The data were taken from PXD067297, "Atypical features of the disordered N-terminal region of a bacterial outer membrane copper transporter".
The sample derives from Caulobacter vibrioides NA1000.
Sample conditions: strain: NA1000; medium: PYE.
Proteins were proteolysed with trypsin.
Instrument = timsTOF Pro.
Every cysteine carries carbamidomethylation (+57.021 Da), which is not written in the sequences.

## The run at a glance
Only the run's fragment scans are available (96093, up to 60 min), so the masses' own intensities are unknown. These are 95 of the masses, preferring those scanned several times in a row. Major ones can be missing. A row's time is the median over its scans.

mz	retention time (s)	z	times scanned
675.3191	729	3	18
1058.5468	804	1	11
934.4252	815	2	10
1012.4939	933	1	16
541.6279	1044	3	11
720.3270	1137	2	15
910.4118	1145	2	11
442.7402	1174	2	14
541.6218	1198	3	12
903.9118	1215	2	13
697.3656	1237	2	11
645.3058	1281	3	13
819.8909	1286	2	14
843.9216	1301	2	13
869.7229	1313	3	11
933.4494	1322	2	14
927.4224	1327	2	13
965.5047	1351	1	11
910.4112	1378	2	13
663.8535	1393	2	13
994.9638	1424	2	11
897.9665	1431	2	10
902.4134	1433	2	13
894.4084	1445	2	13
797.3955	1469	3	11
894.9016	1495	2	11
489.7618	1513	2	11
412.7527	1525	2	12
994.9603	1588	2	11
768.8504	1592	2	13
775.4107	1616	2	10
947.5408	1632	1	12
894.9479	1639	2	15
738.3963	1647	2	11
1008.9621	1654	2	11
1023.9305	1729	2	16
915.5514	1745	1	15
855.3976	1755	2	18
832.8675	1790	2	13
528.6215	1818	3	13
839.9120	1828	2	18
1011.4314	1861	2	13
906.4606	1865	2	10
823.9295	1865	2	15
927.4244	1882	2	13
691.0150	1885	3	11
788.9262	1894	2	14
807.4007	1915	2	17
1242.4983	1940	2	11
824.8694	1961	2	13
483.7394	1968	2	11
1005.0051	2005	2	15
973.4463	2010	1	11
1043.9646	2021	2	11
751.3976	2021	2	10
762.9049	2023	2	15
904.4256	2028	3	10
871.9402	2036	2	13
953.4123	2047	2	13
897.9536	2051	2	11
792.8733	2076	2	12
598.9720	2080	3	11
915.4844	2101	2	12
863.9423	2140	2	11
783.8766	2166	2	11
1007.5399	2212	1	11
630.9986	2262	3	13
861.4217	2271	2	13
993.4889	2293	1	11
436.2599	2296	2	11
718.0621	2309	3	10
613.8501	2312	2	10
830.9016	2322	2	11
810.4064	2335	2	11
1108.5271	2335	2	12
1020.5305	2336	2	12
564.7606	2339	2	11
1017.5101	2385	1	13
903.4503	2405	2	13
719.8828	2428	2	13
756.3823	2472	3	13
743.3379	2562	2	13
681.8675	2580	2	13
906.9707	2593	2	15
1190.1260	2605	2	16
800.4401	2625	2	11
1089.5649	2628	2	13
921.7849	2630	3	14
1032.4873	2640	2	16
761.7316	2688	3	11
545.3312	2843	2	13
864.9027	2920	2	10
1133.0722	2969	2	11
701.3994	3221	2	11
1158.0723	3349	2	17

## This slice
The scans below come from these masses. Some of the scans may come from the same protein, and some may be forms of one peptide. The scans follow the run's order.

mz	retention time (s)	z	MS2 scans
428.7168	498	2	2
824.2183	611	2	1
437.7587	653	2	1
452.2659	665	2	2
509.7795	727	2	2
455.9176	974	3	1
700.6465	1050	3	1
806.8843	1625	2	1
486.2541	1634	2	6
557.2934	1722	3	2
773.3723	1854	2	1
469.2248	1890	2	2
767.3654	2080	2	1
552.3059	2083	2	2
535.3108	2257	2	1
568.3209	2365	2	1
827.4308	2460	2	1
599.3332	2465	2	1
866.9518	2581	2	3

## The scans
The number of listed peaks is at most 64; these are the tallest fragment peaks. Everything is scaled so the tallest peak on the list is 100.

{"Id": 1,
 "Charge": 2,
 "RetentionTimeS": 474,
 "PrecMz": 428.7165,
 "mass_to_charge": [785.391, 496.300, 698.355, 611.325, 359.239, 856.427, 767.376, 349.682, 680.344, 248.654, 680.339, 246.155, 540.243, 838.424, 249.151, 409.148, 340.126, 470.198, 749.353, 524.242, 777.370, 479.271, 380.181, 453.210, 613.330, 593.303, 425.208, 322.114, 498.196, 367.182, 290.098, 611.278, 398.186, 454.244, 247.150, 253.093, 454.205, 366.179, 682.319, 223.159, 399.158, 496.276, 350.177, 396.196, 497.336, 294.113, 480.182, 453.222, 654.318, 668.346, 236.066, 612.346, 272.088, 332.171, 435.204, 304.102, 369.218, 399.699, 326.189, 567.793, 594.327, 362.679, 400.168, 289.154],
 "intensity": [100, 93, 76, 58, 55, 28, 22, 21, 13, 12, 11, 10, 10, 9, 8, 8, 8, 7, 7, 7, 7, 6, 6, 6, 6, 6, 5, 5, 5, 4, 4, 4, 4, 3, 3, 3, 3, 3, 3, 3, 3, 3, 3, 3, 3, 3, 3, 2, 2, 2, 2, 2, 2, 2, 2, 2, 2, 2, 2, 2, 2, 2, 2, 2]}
ID: ASSDHLAR
P(correct): 99%
From: dTDP-glucose 4,6-dehydratase (rfbB, A0A0H3CDX1)
Fragment annotation:
y2 246.155
y4++ 248.654
DH internal 253.093
SSD-H2O internal 272.088
SSD internal 290.098
SDH-H2O internal 322.114
SDH internal 340.126
y6++ 349.682
y3 359.239
DHL internal 366.179
SDHL internal 453.210
a5 470.198
y4-NH3 479.271
b5-H2O 480.182
y4 496.300
b5 498.196
b6 611.278
y5 611.325
a7 654.318
y6-H2O 680.344
b7 682.319
y6 698.355
y7-H2O 767.376
y7 785.391
p 856.427

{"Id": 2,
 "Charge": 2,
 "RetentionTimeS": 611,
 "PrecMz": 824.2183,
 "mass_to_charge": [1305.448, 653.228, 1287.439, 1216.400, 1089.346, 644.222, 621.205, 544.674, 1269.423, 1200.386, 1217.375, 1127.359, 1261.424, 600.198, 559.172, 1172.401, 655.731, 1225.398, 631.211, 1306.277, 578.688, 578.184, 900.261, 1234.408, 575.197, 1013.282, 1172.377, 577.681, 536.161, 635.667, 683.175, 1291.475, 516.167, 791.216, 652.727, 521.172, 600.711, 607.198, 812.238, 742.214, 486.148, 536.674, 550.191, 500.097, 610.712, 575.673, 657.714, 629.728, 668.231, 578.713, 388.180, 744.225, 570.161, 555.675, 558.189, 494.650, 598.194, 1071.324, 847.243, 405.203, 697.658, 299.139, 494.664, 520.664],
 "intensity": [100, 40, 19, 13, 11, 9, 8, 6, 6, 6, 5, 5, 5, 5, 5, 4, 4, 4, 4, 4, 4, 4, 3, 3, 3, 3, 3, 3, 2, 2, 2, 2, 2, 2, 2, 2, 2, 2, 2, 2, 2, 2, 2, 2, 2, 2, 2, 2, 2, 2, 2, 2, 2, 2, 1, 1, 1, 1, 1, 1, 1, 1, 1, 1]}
ID: unidentified

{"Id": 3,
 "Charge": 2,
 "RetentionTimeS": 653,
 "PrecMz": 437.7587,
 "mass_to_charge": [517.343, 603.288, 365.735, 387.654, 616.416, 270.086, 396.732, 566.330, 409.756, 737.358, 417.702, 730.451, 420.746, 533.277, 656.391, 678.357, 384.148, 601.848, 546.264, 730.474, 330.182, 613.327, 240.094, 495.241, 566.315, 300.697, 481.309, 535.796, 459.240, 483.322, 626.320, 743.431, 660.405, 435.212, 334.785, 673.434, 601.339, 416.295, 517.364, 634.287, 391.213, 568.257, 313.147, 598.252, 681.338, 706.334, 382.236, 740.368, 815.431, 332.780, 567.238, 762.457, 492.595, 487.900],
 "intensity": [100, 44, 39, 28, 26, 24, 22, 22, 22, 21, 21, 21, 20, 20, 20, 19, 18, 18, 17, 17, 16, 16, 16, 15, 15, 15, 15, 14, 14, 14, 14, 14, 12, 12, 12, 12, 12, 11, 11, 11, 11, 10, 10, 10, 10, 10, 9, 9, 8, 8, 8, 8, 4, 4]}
ID: GSGGVTLKR
P(correct): 99%
From: Alkylphosphonate utilization operon protein PhnA (CCNA_03100, A0A0H3CBE6)
Fragment annotation:
y7++ 365.735
y3 416.295
y4 517.343
y5 616.416
y6 673.434
y7 730.451

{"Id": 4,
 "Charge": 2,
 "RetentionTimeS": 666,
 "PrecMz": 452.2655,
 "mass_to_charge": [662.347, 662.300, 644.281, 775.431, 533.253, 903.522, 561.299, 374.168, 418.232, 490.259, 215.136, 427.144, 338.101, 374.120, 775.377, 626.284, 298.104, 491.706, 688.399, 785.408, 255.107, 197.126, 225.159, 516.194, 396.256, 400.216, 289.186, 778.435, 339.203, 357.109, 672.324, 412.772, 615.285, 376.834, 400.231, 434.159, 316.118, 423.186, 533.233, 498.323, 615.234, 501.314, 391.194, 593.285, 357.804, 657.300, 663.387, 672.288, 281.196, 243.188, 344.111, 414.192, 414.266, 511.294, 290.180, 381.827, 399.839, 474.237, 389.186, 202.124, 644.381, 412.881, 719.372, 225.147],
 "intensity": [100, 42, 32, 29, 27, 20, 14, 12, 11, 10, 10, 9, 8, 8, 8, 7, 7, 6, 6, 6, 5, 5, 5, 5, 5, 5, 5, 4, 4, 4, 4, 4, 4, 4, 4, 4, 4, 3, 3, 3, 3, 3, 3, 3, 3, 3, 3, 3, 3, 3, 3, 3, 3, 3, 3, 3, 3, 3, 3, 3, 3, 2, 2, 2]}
ID: KITAVTDR
P(correct): 99%
From: Ribonuclease E (rne, A0A0H3CAR6)
Fragment annotation:
b2-NH3 225.159
y3-NH3 374.168
y3 391.194
b4-H2O 396.256
b4 414.266
y4 490.259
y5 561.299
y6 662.347
y7 775.431
p 903.522
Probable co-eluting peptide: ELEDEAAK/2 at m/z 452.72, with y3 289.186, y4 418.232, y5 533.253, y6 662.300

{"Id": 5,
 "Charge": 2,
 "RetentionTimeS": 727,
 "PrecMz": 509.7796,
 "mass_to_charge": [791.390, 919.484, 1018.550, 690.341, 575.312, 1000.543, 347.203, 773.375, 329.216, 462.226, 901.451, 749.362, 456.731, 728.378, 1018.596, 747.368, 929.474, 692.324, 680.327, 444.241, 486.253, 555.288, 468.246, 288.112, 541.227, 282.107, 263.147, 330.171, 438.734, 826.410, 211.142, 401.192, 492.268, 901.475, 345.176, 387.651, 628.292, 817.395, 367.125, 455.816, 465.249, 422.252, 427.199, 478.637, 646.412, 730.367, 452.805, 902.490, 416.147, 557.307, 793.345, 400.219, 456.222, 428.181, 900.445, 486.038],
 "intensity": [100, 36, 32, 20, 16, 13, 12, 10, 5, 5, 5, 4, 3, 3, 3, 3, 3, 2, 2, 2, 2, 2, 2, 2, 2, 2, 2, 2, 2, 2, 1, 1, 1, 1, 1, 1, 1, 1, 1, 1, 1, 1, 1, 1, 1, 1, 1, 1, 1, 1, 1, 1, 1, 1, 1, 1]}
ID: VKTDLDTAR
P(correct): 99%
From: UPF0262 protein CCNA_02430 (CCNA_02430, B8GZA6)
Fragment annotation:
b2-NH3 211.142
b3 329.216
y3-NH3 330.171
KTD internal 345.176
y3 347.203
b4 444.241
y4 462.226
y5-H2O 557.307
y5 575.312
y6 690.341
y7-H2O 773.375
y7 791.390
y8-H2O 901.475
y8 919.484
p 1018.550
Probable co-eluting peptide: GTIGHVDHGK/2 at m/z 510.76, with y4 456.222, y5 555.288, y7 749.362, b8 817.395

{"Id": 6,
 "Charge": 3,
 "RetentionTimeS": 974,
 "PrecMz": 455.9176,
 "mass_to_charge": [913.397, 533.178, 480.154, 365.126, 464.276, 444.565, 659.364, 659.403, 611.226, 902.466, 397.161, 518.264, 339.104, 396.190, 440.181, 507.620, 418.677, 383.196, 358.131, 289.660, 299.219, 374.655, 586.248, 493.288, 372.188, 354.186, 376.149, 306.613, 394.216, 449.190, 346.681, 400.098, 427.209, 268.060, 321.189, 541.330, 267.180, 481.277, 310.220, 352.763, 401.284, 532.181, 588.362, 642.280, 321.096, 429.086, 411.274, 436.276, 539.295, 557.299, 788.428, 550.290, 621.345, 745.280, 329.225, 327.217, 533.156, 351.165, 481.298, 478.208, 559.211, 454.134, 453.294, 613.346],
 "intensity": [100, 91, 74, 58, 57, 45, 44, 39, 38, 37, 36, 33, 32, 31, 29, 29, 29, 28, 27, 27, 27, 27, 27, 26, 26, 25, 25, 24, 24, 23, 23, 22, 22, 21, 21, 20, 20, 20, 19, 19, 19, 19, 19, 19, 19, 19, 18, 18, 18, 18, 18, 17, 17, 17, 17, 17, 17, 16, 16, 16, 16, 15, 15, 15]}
ID: RGLHNEGSNLLR
P(correct): 90%
From: UPF0262 protein CCNA_02430 (CCNA_02430, B8GZA6)
Fragment annotation:
b5++ 289.660
a3 299.219
y6-H2O++ 321.189
b3 327.217
b6++ 354.186
y3 401.284
a4 436.276
b4 464.276
y7 788.428
y8 902.466

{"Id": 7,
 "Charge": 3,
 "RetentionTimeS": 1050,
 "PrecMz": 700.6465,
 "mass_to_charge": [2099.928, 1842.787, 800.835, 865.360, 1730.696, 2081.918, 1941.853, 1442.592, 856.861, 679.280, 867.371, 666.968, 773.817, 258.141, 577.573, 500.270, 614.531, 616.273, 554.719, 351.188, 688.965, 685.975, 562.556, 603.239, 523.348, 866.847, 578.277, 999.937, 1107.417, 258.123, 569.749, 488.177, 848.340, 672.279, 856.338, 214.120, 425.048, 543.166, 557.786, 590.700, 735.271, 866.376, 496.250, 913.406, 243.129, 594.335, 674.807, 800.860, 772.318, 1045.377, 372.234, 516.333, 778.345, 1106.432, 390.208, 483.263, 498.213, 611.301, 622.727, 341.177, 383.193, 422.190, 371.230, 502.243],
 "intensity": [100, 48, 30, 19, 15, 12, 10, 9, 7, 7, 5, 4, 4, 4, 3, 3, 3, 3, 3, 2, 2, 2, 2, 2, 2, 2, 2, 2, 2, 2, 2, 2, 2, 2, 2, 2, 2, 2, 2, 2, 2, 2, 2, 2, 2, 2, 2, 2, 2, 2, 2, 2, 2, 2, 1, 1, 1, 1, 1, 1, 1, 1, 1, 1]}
ID: TGVLEGTTHVCEHCEGTGR
P(correct): 99%
From: Ribonuclease E (rne, A0A0H3CAR6)
Fragment annotation:
b3 258.141
b4 371.230
y4 390.208
THVC internal 498.213
b5 500.270
b11++ 578.277
y6 679.280
y13++ 772.318
y14++ 800.835
y15-H2O++ 856.338
y15++ 865.360
y18++ 999.937
y12 1442.592
y16 1842.787
y17 1941.853
p 2099.928

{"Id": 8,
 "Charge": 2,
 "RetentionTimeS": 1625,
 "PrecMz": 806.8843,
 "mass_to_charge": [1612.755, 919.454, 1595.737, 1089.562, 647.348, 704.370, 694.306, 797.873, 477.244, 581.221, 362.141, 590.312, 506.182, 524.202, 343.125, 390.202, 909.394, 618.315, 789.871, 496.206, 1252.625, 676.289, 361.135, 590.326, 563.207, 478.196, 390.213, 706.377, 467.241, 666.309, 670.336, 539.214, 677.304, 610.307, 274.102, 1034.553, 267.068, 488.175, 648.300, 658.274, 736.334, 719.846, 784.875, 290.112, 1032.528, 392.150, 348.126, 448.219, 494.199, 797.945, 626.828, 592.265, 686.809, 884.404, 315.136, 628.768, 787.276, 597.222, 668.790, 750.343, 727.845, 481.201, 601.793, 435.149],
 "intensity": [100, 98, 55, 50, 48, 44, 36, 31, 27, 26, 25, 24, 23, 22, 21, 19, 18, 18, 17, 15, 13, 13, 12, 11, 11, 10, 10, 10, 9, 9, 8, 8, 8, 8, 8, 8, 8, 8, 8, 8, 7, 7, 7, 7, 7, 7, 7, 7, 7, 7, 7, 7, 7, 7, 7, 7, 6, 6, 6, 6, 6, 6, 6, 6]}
ID: SADSYGLNTGGLSTNR
P(correct): 99%
From: OAR protein (CCNA_00776, A0A0H3C5J4)
Fragment annotation:
b3 274.102
b4-H2O 343.125
b4 361.135
y3 390.213
YGLN internal 448.219
y4 477.244
a5 496.206
b5-H2O 506.182
b5 524.202
b6-H2O 563.207
b6 581.221
y5 590.326
y12-NH3++ 618.315
y12++ 626.828
y6 647.348
a7 666.309
y13++ 670.336
b7-H2O 676.289
b7 694.306
y7 704.370
y14++ 727.845
p-H2O++ 797.873
b9 909.394
y9 919.454
y10 1032.528
y11 1089.562
y12 1252.625
p 1612.755

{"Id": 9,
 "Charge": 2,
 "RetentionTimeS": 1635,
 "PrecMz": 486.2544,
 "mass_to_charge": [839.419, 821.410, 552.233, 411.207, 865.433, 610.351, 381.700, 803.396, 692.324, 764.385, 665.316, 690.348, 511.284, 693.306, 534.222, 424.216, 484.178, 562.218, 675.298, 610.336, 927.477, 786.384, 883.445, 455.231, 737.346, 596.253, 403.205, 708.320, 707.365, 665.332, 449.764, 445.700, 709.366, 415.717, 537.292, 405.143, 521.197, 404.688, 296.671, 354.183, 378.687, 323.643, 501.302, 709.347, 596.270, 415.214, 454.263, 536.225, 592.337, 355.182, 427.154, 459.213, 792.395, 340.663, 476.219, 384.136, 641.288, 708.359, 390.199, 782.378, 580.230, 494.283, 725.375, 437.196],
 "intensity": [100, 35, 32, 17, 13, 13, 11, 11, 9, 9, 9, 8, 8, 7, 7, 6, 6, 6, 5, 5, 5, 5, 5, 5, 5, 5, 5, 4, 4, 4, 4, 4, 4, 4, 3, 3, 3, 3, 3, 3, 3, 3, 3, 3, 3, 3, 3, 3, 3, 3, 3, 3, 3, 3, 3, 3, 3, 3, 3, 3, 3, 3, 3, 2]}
ID: FVDGGLHAR
P(correct): 35%
From: Uncharacterized protein (CC_1222, Q9A8X6), if the peptide is right
Fragment annotation:
y7-H2O++ 354.183
b8-H2O++ 390.199
b5 476.219
y6 610.336
y7-H2O 707.365
b7-H2O 708.359
y7 725.375

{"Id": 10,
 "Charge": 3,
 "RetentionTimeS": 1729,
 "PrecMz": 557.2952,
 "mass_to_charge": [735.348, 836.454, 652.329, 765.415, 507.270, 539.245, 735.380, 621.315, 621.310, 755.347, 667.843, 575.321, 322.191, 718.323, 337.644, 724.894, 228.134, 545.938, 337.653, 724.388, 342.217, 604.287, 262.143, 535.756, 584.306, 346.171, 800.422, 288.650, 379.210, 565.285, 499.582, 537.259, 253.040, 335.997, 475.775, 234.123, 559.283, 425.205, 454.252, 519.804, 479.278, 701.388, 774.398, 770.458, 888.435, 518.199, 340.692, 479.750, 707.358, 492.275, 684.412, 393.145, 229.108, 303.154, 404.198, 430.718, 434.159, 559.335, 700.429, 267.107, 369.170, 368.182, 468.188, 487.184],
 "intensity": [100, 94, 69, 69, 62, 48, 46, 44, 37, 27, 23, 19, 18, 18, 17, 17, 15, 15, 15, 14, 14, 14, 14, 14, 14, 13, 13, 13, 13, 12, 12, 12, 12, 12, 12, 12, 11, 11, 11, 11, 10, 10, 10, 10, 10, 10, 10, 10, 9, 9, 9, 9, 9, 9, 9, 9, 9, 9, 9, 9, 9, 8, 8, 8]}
ID: HLAGQNNVAILNYDK
P(correct): 99%
From: dTDP-glucose 4,6-dehydratase (rfbB, A0A0H3CDX1)
Fragment annotation:
LN internal 228.134
y2 262.143
b3 322.191
b7++ 368.182
b4 379.210
NYD internal 393.145
y3 425.205
b5 507.270
y4 539.245
b6-NH3 604.287
b6 621.310
y5 652.329
a7 707.358
b7-NH3 718.323
b7 735.348
y6 765.415
y7 836.454
b9-NH3 888.435

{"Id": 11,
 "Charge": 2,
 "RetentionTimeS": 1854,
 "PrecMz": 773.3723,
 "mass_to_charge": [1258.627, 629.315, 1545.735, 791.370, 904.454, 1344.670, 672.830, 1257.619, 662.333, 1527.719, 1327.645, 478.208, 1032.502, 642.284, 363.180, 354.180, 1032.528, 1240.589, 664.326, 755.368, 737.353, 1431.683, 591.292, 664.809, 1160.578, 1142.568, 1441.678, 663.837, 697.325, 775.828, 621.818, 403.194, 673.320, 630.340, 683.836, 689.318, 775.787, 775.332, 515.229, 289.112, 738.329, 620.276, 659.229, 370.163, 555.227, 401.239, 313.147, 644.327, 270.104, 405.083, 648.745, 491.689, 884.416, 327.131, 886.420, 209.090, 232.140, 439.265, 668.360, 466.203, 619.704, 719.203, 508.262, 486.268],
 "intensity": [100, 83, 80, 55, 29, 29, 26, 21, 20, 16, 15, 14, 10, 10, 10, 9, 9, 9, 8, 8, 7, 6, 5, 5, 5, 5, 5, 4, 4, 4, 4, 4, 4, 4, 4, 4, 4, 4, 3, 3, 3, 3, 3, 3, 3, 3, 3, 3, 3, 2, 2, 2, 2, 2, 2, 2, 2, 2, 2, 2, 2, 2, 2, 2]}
ID: NSSPQQIEALDMGR
P(correct): 99%
From: UPF0262 protein CCNA_02430 (CCNA_02430, B8GZA6)
Fragment annotation:
y2 232.140
b3 289.112
PQQ internal 354.180
y3 363.180
y4 478.208
y5 591.292
y11++ 629.315
b6 642.284
y6-H2O 644.327
y6 662.333
y12-H2O++ 663.837
y12-NH3++ 664.326
y12++ 672.830
b7-H2O 737.353
b7-NH3 738.329
b7 755.368
y7 791.370
b8 884.416
y8 904.454
y9 1032.502
y10-H2O 1142.568
y10 1160.578
y11-NH3 1240.589
y11 1257.619
y12-NH3 1327.645
y12 1344.670
y13 1431.683
p 1545.735

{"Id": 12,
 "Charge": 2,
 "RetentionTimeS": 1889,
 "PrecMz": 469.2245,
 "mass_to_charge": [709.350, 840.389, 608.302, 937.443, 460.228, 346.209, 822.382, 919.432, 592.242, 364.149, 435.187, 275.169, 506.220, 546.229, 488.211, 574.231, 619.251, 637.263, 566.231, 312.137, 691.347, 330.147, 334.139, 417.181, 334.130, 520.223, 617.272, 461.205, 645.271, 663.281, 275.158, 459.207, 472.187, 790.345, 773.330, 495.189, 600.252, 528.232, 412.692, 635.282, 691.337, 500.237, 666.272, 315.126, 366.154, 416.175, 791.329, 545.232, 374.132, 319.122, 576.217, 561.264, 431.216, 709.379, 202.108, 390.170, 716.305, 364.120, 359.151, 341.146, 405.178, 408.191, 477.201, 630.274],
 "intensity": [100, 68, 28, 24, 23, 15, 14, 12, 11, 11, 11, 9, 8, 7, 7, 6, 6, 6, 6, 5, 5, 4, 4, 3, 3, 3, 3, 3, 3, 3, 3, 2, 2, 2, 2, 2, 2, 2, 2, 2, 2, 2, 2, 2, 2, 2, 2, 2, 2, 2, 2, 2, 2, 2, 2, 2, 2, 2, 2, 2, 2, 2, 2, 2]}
ID: M[Oxidation]LM[Oxidation]PSQAK
P(correct): 30%
Other candidates: PMSTATMAK (10%)
Another sequence also explains some of the peaks.
From: Ribonuclease E (rne, A0A0H3CAR6), if the peptide is right
Fragment annotation for the first candidate:
y3 346.209
p-H2O++ 460.228
b5-H2O 574.231
b5 592.242
b7-H2O 773.330
b7 791.329
p 937.443

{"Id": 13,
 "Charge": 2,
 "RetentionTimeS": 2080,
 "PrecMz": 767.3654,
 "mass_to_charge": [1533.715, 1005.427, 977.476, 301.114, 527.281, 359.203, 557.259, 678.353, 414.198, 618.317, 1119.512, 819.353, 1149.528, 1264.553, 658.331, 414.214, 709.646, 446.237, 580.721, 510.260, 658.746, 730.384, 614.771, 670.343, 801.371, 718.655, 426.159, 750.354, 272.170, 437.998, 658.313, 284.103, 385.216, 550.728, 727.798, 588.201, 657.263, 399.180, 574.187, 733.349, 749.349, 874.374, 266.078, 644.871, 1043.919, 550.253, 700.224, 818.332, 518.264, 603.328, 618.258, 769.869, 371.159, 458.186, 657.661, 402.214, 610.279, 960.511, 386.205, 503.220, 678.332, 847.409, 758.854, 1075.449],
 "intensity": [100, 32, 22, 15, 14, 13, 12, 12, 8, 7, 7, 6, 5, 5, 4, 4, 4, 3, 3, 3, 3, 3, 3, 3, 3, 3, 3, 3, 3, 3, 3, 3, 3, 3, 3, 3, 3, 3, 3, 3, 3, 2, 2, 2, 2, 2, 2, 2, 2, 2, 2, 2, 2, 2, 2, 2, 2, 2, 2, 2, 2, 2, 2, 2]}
ID: LGVDGDPFDTASPSR
P(correct): 99%
From: FtsZ-localized protein C (fzlC, A0A0H3C3S1)
Fragment annotation:
y3 359.203
y4 446.237
b6 557.259
y6 618.317
y7 733.349
p-NH3++ 758.854
b8 801.371
y9 977.476
y10-NH3 1075.449
y11 1149.528
y12 1264.553
p 1533.715
Probable co-eluting peptide: NADLIWCQEEPR/2 at m/z 765.85, with b3 301.114, b4 414.198, b5 527.281, y5 658.313

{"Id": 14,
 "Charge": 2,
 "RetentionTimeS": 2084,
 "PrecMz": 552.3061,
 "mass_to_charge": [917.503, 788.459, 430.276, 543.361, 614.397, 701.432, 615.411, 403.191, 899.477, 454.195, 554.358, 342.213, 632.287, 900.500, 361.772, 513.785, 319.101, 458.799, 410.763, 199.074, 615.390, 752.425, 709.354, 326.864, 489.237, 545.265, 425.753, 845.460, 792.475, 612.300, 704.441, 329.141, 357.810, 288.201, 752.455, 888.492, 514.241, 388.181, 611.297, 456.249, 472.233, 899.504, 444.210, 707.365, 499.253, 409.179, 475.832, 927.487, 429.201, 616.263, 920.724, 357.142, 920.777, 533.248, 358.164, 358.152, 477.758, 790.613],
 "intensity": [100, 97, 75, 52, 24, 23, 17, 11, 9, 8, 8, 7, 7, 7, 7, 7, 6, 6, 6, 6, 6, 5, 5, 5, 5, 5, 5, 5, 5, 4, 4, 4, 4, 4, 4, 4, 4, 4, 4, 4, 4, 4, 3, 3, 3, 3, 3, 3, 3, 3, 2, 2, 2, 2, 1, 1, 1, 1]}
ID: SVESSALAALR
P(correct): 99%
From: Ribonuclease E (rne, A0A0H3CAR6)
Fragment annotation:
y2 288.201
y3-NH3 342.213
y4 430.276
y5 543.361
y6 614.397
y7 701.432
y8 788.459
y9 917.503

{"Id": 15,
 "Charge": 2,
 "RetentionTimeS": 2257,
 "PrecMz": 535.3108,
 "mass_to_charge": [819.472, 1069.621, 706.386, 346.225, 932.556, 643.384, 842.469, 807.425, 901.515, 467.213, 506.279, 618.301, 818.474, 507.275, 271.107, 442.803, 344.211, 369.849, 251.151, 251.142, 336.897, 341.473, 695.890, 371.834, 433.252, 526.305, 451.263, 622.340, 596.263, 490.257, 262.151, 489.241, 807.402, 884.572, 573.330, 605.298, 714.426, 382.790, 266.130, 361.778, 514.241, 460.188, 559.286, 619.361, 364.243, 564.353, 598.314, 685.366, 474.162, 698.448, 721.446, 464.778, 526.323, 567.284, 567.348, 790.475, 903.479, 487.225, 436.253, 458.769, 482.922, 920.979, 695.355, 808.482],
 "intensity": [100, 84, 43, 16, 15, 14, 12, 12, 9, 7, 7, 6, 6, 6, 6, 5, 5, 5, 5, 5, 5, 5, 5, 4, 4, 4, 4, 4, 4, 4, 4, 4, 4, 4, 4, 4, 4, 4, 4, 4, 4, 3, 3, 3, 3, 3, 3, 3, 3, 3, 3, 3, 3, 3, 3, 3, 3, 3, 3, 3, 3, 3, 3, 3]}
ID: HLLSLSPFR
P(correct): 99%
From: UPF0262 protein CCNA_02430 (CCNA_02430, B8GZA6)
Fragment annotation:
b2 251.151
b3-H2O 346.225
b4-H2O 433.252
b4 451.263
y4-NH3 489.241
y4 506.279
p-H2O++ 526.305
b5 564.353
y5 619.361
y6 706.386
y7 819.472
y8 932.556
p 1069.621

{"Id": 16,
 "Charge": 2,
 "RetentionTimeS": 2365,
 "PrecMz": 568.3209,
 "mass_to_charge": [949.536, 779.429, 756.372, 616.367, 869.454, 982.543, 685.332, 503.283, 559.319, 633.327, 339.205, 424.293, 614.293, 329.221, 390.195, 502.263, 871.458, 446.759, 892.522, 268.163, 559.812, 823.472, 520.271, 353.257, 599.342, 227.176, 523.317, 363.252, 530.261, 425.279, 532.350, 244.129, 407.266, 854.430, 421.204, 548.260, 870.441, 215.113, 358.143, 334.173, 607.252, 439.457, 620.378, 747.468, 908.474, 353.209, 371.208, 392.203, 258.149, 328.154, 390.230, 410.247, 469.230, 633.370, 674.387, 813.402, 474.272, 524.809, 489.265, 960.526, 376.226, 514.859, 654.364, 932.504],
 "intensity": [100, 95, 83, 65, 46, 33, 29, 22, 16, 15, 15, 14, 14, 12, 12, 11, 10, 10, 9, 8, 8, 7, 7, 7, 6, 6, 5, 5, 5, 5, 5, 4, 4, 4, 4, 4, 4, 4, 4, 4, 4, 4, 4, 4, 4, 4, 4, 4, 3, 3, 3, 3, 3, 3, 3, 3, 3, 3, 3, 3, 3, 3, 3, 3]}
ID: SVGLYILNEK
P(correct): 99%
From: Ribonuclease E (rne, A0A0H3CAR6)
Fragment annotation:
IL internal 227.176
b3 244.129
y2-H2O 258.149
GLY internal 334.173
b4-H2O 339.205
y3 390.195
y7++ 446.759
b5-H2O 502.263
y4 503.283
b5 520.271
y9++ 524.809
p-H2O++ 559.319
p-NH3++ 559.812
y5-NH3 599.342
y5 616.367
b6 633.370
y6 779.429
y7 892.522
y8-NH3 932.504
y8 949.536
Probable co-eluting peptide: GPIIAAEYFR/2 at m/z 568.81, with y4 614.293, y5 685.332, y6 756.372, y7 869.454, y8 982.543

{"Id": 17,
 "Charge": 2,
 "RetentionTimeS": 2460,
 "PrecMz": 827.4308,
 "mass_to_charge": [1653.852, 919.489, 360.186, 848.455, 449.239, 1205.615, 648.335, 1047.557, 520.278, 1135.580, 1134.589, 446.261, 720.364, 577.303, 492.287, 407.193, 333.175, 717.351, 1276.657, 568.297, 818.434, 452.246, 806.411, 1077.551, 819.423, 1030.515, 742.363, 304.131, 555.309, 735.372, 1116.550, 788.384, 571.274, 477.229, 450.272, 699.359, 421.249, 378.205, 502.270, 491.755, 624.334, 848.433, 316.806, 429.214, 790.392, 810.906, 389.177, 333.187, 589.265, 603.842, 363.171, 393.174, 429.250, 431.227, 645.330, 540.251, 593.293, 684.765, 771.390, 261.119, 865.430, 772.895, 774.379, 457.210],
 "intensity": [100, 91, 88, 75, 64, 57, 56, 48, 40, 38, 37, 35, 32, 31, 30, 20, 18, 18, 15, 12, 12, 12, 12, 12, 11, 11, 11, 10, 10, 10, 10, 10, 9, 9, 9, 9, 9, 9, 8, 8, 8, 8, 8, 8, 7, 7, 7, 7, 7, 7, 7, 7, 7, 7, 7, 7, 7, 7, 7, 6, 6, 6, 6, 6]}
ID: LTYAASQASLAMLEGK
P(correct): 99%
From: dTDP-glucose 4,6-dehydratase (rfbB, A0A0H3CDX1)
Fragment annotation:
y3 333.175
b3-H2O 360.186
b3 378.205
YAAS internal 393.174
TYAA internal 407.193
LAML internal 429.250
b4-H2O 431.227
y4 446.261
b4 449.239
b5-H2O 502.270
b5 520.278
y5 577.303
y6 648.335
b7-H2O 717.351
y14++ 720.364
b7 735.372
b8-H2O 788.384
b8 806.411
p-H2O++ 818.434
y8 848.455
y9 919.489
y10-NH3 1030.515
y10 1047.557
b11 1077.551
y11-H2O 1116.550
y11 1134.589
y12 1205.615
y13 1276.657
p 1653.852

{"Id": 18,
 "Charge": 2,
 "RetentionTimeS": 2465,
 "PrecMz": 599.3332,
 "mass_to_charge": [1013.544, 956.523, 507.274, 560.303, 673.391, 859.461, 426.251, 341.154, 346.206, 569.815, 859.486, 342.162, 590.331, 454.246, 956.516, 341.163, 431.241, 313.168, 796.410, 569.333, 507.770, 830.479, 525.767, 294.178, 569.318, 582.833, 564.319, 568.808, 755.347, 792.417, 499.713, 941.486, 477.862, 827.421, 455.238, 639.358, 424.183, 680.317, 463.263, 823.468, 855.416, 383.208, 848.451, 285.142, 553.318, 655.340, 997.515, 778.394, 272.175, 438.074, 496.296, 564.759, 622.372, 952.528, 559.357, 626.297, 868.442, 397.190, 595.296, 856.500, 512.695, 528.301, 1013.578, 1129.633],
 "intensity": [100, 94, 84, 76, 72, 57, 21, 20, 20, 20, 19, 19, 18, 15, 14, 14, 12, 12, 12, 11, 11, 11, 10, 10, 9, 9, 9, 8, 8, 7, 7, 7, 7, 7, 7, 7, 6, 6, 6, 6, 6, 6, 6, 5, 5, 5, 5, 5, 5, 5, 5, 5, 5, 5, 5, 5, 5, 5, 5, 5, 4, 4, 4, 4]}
ID: ALGPWLVDGAAK
P(correct): 99%
From: FtsZ-localized protein C (fzlC, A0A0H3C3S1)
Fragment annotation:
GPW internal 341.163
y4 346.206
LGPW internal 454.246
PWLV internal 496.296
y10++ 507.274
y6 560.303
p-H2O++ 590.331
y7 673.391
y8 859.461
y9 956.523
y10 1013.544

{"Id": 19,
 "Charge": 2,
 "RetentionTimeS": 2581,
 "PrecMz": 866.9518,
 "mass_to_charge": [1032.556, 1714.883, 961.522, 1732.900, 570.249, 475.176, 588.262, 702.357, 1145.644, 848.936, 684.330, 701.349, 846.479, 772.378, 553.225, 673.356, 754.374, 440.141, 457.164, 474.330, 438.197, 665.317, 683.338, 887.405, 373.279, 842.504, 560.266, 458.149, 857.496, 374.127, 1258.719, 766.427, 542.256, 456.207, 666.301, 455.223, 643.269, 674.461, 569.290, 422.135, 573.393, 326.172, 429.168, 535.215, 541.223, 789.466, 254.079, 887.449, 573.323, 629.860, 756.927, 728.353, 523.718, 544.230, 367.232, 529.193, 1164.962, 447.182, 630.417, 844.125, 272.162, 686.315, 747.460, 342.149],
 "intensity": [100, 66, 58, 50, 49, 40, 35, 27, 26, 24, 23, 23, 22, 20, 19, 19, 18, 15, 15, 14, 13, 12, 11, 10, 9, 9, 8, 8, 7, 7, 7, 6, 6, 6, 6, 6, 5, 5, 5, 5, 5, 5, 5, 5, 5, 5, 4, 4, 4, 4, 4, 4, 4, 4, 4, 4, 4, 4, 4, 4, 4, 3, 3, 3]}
ID: DSNGTLLADGDTVTLIK
P(correct): 99%
From: Alkylphosphonate utilization operon protein PhnA (CCNA_03100, A0A0H3CBE6)
Fragment annotation:
GTL internal 272.162
y3 373.279
b4 374.127
a5 447.182
b5-H2O 457.164
b5-NH3 458.149
y4 474.330
b5 475.176
a6 560.266
b6-H2O 570.249
y11++ 573.323
y5 573.393
b6 588.262
y12++ 629.860
b7-H2O 683.338
b7-NH3 684.330
b7 701.349
b8-H2O 754.374
y15-H2O++ 756.927
b8 772.378
y7 789.466
y8 846.479
b9 887.405
y9 961.522
y10 1032.556
y11 1145.644
y12 1258.719

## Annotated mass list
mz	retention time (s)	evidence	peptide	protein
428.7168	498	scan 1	ASSDHLAR	rfbB
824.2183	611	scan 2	not assigned	-
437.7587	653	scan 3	GSGGVTLKR	Alkylphosphonate utilization operon protein PhnA (A0A0H3CBE6)
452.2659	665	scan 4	KITAVTDR	rne
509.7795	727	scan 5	VKTDLDTAR	CCNA_02430
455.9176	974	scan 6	RGLHNEGSNLLR	CCNA_02430
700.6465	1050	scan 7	TGVLEGTTHVCEHCEGTGR	rne
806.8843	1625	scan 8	SADSYGLNTGGLSTNR	OAR protein (A0A0H3C5J4)
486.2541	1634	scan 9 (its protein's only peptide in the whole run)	FVDGGLHAR (only a guess)	Uncharacterized protein (Q9A8X6), if the peptide is right (rests on one peptide)
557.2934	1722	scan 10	HLAGQNNVAILNYDK	rfbB
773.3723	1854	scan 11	NSSPQQIEALDMGR	CCNA_02430
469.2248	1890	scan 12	M[Oxidation]LM[Oxidation]PSQAK (only a guess)	rne, if the peptide is right
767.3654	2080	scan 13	LGVDGDPFDTASPSR	fzlC
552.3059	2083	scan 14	SVESSALAALR	rne
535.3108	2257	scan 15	HLLSLSPFR	CCNA_02430
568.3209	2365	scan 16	SVGLYILNEK	rne
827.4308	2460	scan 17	LTYAASQASLAMLEGK	rfbB
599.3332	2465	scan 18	ALGPWLVDGAAK	fzlC
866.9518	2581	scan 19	DSNGTLLADGDTVTLIK	Alkylphosphonate utilization operon protein PhnA (A0A0H3CBE6)

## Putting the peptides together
- Scans 1, 10 and 17: 3 peptides of dTDP-glucose 4,6-dehydratase (rfbB, A0A0H3CDX1). These scans cover residues 24-54 and 168-175 of its 356 residues.
- Scans 3 and 19: 2 peptides of Alkylphosphonate utilization operon protein PhnA (CCNA_03100, A0A0H3CBE6). These scans cover residues 7-23 and 29-37 of its 73 residues.
- Scans 4, 7, 14 and 16: 4 peptides of Ribonuclease E (rne, A0A0H3CAR6). These scans cover residues 199-206, 451-469, 472-482 and 502-511 of its 898 residues. Scan 12 may belong here too.
- Scans 5, 6, 11 and 15: 4 peptides of UPF0262 protein CCNA_02430 (CCNA_02430, B8GZA6). These scans cover residues 79-87, 106-131 and 138-146 of its 159 residues.
- Scans 13 and 18: 2 peptides of FtsZ-localized protein C (fzlC, A0A0H3C3S1). These scans cover residues 87-101 and 417-428 of its 576 residues.